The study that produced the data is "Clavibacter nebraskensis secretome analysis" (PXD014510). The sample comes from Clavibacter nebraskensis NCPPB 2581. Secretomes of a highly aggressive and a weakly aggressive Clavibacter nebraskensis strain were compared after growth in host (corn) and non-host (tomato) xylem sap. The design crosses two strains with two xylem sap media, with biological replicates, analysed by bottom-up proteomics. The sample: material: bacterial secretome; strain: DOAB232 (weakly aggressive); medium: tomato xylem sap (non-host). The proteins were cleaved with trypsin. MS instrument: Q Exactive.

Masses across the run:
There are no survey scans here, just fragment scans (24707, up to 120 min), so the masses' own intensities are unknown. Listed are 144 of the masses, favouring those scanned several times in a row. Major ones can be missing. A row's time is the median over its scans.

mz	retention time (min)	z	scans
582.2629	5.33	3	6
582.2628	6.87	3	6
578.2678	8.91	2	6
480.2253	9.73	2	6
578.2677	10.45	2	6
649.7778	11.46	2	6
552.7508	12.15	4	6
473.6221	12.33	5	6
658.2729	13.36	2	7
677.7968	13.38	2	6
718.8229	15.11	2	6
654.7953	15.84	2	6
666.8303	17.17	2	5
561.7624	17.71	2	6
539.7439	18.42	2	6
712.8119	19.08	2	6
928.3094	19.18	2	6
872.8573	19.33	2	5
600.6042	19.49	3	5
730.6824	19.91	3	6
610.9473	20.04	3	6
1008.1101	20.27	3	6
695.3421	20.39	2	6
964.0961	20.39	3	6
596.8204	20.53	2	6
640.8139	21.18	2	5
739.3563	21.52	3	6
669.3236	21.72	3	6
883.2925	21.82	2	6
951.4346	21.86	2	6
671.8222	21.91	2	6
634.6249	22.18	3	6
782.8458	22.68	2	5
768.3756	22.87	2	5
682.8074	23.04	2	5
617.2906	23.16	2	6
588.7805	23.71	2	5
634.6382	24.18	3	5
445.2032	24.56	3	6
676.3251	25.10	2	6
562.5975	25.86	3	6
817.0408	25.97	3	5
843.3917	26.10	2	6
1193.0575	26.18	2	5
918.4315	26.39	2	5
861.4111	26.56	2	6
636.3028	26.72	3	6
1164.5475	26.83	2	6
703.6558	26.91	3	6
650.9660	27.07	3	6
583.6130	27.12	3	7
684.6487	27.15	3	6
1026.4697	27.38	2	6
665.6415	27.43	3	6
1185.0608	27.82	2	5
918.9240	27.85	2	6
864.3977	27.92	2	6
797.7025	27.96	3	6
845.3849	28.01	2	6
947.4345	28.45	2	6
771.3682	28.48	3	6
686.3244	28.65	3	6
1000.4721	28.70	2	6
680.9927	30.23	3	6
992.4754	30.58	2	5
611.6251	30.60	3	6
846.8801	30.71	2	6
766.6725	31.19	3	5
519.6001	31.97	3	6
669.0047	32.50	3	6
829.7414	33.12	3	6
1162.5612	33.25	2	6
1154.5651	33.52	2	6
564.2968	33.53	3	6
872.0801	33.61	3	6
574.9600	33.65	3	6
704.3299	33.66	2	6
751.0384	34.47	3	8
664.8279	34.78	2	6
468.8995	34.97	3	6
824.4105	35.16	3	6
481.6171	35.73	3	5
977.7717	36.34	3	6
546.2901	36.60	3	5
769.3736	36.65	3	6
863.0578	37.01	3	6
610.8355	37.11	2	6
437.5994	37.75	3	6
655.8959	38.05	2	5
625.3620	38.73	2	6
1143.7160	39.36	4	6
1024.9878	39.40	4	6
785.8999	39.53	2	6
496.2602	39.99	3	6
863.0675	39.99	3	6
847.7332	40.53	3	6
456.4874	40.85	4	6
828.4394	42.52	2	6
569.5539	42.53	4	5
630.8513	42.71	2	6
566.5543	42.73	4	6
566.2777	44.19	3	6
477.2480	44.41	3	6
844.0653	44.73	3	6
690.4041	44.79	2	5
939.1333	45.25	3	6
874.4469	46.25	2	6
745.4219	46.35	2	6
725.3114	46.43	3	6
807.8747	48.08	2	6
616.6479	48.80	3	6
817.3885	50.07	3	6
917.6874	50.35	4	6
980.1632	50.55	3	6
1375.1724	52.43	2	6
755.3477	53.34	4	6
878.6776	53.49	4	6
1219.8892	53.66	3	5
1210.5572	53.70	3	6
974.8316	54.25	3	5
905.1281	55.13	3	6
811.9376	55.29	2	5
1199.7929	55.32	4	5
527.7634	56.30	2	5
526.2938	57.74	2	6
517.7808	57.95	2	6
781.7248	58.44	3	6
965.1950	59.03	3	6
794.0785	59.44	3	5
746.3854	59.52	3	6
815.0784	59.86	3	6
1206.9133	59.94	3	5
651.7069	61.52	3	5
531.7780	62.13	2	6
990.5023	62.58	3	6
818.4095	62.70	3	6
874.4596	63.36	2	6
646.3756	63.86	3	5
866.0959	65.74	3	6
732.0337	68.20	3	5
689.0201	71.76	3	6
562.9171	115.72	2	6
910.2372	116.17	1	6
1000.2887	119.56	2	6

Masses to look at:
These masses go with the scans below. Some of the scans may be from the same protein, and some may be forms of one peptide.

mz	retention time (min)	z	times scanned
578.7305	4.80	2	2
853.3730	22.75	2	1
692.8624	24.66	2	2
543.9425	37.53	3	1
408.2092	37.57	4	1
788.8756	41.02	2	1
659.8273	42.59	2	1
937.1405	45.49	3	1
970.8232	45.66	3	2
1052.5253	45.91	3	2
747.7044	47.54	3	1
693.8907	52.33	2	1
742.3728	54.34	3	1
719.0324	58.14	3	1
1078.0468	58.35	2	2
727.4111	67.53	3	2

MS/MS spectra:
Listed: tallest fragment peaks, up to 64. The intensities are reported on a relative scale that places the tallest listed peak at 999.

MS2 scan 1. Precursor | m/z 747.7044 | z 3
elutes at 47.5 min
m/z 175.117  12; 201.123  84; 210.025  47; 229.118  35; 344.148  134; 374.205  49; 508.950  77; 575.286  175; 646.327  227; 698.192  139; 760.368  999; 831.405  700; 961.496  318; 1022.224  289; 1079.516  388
Candidate: DLDFSKPYILAM(+15.99)ANAGTQGGR
Confidence: very likely
Alternative assignments: none in contention
Assigned peaks: y1 at 175.12, y6 at 575.29, y7 at 646.33, y8 at 760.37, y9 at 831.41, b2 at 229.12, b3 at 344.15, a2 at 201.12, int(PYI) at 374.21

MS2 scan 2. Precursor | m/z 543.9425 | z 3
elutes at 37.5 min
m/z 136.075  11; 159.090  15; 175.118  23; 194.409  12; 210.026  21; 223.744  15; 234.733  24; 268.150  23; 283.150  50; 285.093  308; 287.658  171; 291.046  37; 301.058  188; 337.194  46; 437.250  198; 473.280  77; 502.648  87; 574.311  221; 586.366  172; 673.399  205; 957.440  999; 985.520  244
Candidate: ERPVWSSDVHYVR
Confidence: very likely
Alternative assignments: none in contention
Assigned peaks: y1 at 175.12, y3 at 437.25, y4 at 574.31, y4++ at 287.66, y5++ at 337.19, b8 at 957.44, immonium Y at 136.08, immonium W at 159.09

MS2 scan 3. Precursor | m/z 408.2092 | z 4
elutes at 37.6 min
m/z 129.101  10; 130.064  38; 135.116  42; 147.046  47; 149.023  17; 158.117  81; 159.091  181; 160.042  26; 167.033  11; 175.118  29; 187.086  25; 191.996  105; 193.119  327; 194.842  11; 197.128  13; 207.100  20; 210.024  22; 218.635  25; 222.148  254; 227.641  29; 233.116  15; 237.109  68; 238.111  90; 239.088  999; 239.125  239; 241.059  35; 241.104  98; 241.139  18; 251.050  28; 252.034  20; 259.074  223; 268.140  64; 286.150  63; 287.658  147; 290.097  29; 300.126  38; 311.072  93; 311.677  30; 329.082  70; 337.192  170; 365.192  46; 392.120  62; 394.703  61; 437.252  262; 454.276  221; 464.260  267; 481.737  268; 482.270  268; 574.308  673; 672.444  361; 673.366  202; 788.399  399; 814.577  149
The same neutral mass as scan 2, at another charge and at about the same time. The peaks in common include scan 2's y1, y3, y4, y4++ and y5++.
Candidate: ERPVWSSDVHYVR
Confidence: near certain
Alternative assignments: none in contention
Assigned peaks: y1 at 175.12, y3 at 437.25, y4 at 574.31, y4++ at 287.66, y5++ at 337.19, y6 at 788.40, y6++ at 394.70, y8++ at 481.74, b2 at 286.15, b4 at 482.27, b2-H2O at 268.14, b3-H2O at 365.19, b4-H2O at 464.26, a4 at 454.28, int(PV) at 197.13, int(SSD) at 290.10, immonium W at 159.09

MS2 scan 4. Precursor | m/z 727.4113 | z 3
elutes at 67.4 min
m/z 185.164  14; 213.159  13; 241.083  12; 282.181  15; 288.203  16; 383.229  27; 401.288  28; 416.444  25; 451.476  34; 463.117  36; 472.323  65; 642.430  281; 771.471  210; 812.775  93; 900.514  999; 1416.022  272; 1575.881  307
Candidate: VLPALTITDEQVEEGLAIIR
Confidence: very likely
Alternative assignments: none in contention
Assigned peaks: y2 at 288.20, y3 at 401.29, y4 at 472.32, y6 at 642.43, y7 at 771.47, y8 at 900.51, b2 at 213.16, a2 at 185.16, int(LPA) at 282.18, int(PALT) at 383.23

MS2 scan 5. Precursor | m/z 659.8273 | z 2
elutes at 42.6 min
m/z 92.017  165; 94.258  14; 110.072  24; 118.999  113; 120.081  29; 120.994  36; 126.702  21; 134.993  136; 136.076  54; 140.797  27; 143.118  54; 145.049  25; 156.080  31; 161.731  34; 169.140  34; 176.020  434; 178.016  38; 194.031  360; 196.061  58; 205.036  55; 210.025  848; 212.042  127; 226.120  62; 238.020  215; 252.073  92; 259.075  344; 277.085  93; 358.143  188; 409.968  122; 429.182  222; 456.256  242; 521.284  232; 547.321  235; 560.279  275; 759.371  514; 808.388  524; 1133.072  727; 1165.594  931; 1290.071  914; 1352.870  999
Candidate: not identified

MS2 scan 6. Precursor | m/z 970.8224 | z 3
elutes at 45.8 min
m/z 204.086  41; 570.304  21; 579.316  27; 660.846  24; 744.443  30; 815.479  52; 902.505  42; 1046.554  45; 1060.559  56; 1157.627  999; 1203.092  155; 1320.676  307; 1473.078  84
Candidate: TSYTGASASQLAQNPIYPGTSATGVAAVAR
Confidence: toss-up
Alternative assignments: none in contention
Assigned peaks: y8 at 744.44, y9 at 815.48, y10 at 902.51, y12 at 1060.56, y13 at 1157.63, y13++ at 579.32, y14 at 1320.68, y14++ at 660.85, y13-H2O++ at 570.30

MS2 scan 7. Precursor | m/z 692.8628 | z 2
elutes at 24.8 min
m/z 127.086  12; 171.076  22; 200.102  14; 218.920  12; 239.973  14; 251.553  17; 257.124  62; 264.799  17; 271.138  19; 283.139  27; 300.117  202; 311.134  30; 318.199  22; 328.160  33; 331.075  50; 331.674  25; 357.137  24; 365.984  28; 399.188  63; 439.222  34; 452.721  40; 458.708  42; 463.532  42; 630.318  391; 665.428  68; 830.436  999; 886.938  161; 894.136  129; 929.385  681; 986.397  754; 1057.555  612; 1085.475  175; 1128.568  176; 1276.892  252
Candidate: AQGAAGVTVPASEAR
Confidence: very likely
Alternative assignments: none in contention
Assigned peaks: y6 at 630.32, y8 at 830.44, y11 at 1057.56, b2 at 200.10, b3 at 257.12, b4 at 328.16, b4-NH3 at 311.13

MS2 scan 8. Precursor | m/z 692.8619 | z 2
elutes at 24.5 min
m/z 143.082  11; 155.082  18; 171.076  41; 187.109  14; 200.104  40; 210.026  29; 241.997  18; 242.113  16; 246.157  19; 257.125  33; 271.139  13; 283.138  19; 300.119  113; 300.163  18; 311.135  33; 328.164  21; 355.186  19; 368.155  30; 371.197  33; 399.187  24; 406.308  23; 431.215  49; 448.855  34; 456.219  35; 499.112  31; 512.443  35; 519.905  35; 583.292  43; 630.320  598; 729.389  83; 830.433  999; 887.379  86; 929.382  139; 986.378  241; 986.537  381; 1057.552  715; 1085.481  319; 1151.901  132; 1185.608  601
The same precursor as scan 7 and at about the same time. Shared peaks include that scan's b2, b3, b4, y6, y8 and y11.
Candidate: AQGAAGVTVPASEAR
Confidence: near certain
Alternative assignments: none in contention
Assigned peaks: y2 at 246.16, y6 at 630.32, y7 at 729.39, y8 at 830.43, y10 at 986.54, y11 at 1057.55, y13 at 1185.61, b2 at 200.10, b3 at 257.13, b4 at 328.16, b6 at 456.22, b4-NH3 at 311.14, int(AA) at 143.08

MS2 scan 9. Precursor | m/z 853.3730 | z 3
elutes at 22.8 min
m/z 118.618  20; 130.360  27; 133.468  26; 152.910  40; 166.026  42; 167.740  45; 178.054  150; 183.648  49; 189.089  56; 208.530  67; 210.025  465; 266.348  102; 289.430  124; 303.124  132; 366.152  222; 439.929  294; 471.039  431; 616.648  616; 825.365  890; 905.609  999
Candidate: unknown

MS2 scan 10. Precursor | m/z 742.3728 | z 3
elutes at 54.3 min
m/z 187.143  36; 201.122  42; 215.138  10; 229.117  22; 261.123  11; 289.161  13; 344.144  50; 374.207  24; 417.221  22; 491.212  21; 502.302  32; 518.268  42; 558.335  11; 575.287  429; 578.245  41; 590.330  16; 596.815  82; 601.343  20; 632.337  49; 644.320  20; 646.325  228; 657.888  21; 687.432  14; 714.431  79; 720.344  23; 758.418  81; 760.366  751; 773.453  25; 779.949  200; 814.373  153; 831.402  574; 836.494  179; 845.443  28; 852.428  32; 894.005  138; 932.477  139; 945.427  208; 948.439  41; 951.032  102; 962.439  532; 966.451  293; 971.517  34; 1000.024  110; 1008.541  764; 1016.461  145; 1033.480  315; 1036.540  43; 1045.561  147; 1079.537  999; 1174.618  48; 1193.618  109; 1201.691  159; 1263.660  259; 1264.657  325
Against scan 1, the neutral mass is about 15.99 Da lighter. Shared peaks include scan 1's b2, b3, y6, y7, y8 and y9.
Candidate: DLDFSKPYILAMANAGTQGGR
Confidence: near certain
Alternative assignments: none in contention
Assigned peaks: y3 at 289.16, y4 at 417.22, y5 at 518.27, y6 at 575.29, y7 at 646.33, y8 at 760.37, y9 at 831.40, y10 at 962.44, y11 at 1033.48, b2 at 229.12, b3 at 344.14, b4 at 491.21, b5 at 578.25, b8 at 966.45, b9 at 1079.54, b10++ at 596.82, b11 at 1263.66, b11++ at 632.34, y9-NH3 at 814.37, y10-NH3 at 945.43, y11-NH3 at 1016.46, y18-H2O++ at 932.48, b8-H2O at 948.44, b10-H2O at 1174.62, a2 at 201.12, int(PY) at 261.12, int(PYI) at 374.21, int(KPYI) at 502.30, b11 iso1 at 1264.66

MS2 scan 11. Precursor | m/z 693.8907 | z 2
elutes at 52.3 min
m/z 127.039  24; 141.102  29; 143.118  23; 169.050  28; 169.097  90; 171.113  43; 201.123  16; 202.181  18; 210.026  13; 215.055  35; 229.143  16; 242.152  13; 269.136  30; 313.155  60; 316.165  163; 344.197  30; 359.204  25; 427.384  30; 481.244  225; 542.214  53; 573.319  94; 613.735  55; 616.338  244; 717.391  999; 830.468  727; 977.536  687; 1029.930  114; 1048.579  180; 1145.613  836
Candidate: GIAPAFLTGAEALR
Confidence: near certain
Alternative assignments: none in contention
Assigned peaks: y6 at 616.34, y7 at 717.39, y7++ at 359.20, y8 at 830.47, y9 at 977.54, y10 at 1048.58, y11 at 1145.61, y11++ at 573.32, b2 at 171.11, b3 at 242.15, a2 at 143.12, int(AP-CO) at 141.10, int(AP) at 169.10, int(PAF) at 316.17

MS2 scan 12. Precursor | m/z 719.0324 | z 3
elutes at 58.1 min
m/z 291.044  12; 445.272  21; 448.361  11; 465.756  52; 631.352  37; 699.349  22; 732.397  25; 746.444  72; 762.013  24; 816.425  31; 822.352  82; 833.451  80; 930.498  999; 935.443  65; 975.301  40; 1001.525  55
Candidate: GTNGSQFFITTAPTTWLQGK
Confidence: very likely
Alternative assignments: none in contention
Assigned peaks: y4 at 445.27, y5 at 631.35, y6 at 732.40, y7 at 833.45, y8 at 930.50, y8++ at 465.76, y9 at 1001.53, y7-NH3 at 816.43, b8-NH3 at 822.35

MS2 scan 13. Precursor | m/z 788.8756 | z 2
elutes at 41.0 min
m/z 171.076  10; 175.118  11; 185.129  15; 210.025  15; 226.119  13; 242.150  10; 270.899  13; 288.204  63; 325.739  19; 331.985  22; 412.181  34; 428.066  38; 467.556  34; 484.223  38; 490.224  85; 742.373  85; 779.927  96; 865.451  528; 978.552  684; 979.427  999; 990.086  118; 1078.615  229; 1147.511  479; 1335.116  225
Candidate: no peptide assigned

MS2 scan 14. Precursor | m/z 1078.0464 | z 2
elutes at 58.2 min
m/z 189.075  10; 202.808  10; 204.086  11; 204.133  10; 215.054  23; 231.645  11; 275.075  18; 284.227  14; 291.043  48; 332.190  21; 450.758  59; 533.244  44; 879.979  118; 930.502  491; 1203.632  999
Candidate: GTNGSQFFITTAPTTWLQGK
Confidence: toss-up
Alternative assignments: none in contention
Assigned peaks: y2 at 204.13, y3 at 332.19, y8 at 930.50, y11 at 1203.63

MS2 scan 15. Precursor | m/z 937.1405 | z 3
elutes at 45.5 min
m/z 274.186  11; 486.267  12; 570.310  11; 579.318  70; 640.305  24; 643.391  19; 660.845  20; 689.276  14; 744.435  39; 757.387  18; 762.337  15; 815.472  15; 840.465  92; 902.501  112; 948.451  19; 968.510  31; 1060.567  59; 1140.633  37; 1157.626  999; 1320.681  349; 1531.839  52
Candidate: SYTGASASQLAQNPIYPGTSATGVAAVAR
Confidence: very likely
Alternative assignments: none in contention
Assigned peaks: y7 at 643.39, y8 at 744.44, y9 at 815.47, y10 at 902.50, y12 at 1060.57, y13 at 1157.63, y13++ at 579.32, y14 at 1320.68, y14++ at 660.85, y13-H2O++ at 570.31, b10-H2O at 948.45

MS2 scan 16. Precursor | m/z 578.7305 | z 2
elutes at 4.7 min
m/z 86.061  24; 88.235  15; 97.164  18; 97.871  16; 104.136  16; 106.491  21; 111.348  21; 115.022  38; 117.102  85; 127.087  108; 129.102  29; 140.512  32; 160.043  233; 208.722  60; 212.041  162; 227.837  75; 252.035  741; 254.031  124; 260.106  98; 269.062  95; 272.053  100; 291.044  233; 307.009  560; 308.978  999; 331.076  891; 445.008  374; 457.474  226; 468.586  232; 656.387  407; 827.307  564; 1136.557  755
Candidate: not identified

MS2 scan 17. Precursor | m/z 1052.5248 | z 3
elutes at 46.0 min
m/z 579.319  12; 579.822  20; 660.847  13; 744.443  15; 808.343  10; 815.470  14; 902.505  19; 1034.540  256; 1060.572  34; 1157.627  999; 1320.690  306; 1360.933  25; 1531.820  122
Against scan 15, the neutral mass is about 346.15 Da heavier. The peaks in common include scan 15's y8, y9, y10, y12, y13, y13++, y14 and y14++.
Candidate: SSATSYTGASASQLAQNPIYPGTSATGVAAVAR
Confidence: toss-up
Alternative assignments: none in contention
Assigned peaks: y8 at 744.44, y9 at 815.47, y10 at 902.51, y12 at 1060.57, y13 at 1157.63, y13++ at 579.32, y14 at 1320.69, y14++ at 660.85, y21-NH3++ at 1034.54, b9-H2O at 808.34

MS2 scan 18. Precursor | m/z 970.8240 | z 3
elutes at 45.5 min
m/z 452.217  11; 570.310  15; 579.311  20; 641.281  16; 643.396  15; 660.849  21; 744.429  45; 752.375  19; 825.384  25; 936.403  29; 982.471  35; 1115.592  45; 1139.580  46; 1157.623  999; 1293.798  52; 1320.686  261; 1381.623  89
Compared with scan 15, this peptide measures about 101.05 Da heavier. The peaks in common include that scan's y7, y8, y13, y13++, y14 and y14++.
Candidate: TSYTGASASQLAQNPIYPGTSATGVAAVAR
Confidence: toss-up
Alternative assignments: none in contention
Assigned peaks: y7 at 643.40, y8 at 744.43, y13 at 1157.62, y13++ at 579.31, y14 at 1320.69, y14++ at 660.85, y13-H2O++ at 570.31, b10-H2O at 936.40

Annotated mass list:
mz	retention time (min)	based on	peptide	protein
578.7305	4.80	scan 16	no label	-
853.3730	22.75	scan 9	no label	-
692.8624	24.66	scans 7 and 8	AQGAAGVTVPASEAR	Hydrolase (A0AAI8ZJY5)
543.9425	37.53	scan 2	ERPVWSSDVHYVR	Hydrolase (A0AAI8ZJY5)
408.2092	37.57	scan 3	ERPVWSSDVHYVR	Hydrolase (A0AAI8ZJY5)
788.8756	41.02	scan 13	no label	-
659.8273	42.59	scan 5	no label	-
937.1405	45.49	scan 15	SYTGASASQLAQNPIYPGTSATGVAAVAR	Hydrolase (A0AAI8ZJY5)
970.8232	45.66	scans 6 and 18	TSYTGASASQLAQNPIYPGTSATGVAAVAR (uncertain)	Hydrolase (A0AAI8ZJY5), if the peptide is right
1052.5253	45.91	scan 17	SSATSYTGASASQLAQNPIYPGTSATGVAAVAR (uncertain)	Hydrolase (A0AAI8ZJY5), if the peptide is right
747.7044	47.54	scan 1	DLDFSKPYILAM(+15.99)ANAGTQGGR	Peptidyl-prolyl cis-trans isomerase (A0AAI8ZFK2)
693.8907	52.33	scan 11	GIAPAFLTGAEALR	Diaminobutyrate--2-oxoglutarate transaminase (A0AAI8ZJZ2)
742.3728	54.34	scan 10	DLDFSKPYILAMANAGTQGGR	Peptidyl-prolyl cis-trans isomerase (A0AAI8ZFK2)
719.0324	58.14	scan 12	GTNGSQFFITTAPTTWLQGK	Peptidyl-prolyl cis-trans isomerase (A0AAI8ZFK2)
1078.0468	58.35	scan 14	GTNGSQFFITTAPTTWLQGK (uncertain)	Peptidyl-prolyl cis-trans isomerase (A0AAI8ZFK2), if the peptide is right
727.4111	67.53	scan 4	VLPALTITDEQVEEGLAIIR	Diaminobutyrate--2-oxoglutarate transaminase (A0AAI8ZJZ2)

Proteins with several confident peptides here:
- Scans 1, 10 and 12: 2 peptides of Peptidyl-prolyl cis-trans isomerase (CMN_00010, A0AAI8ZFK2). These scans cover residues 95-135 of its 179 residues. Scan 14 may belong here too.
- Scans 2, 3, 7, 8 and 15: 3 peptides of Hydrolase (CMN_02419, A0AAI8ZJY5). These scans cover residues 184-212, 252-266 and 300-312 of its 315 residues. Scans 6, 17 and 18 may belong here too.
- Scans 4 and 11: 2 peptides of Diaminobutyrate--2-oxoglutarate transaminase (CMN_02841, A0AAI8ZJZ2). These scans cover residues 304-317 and 398-417 of its 444 residues.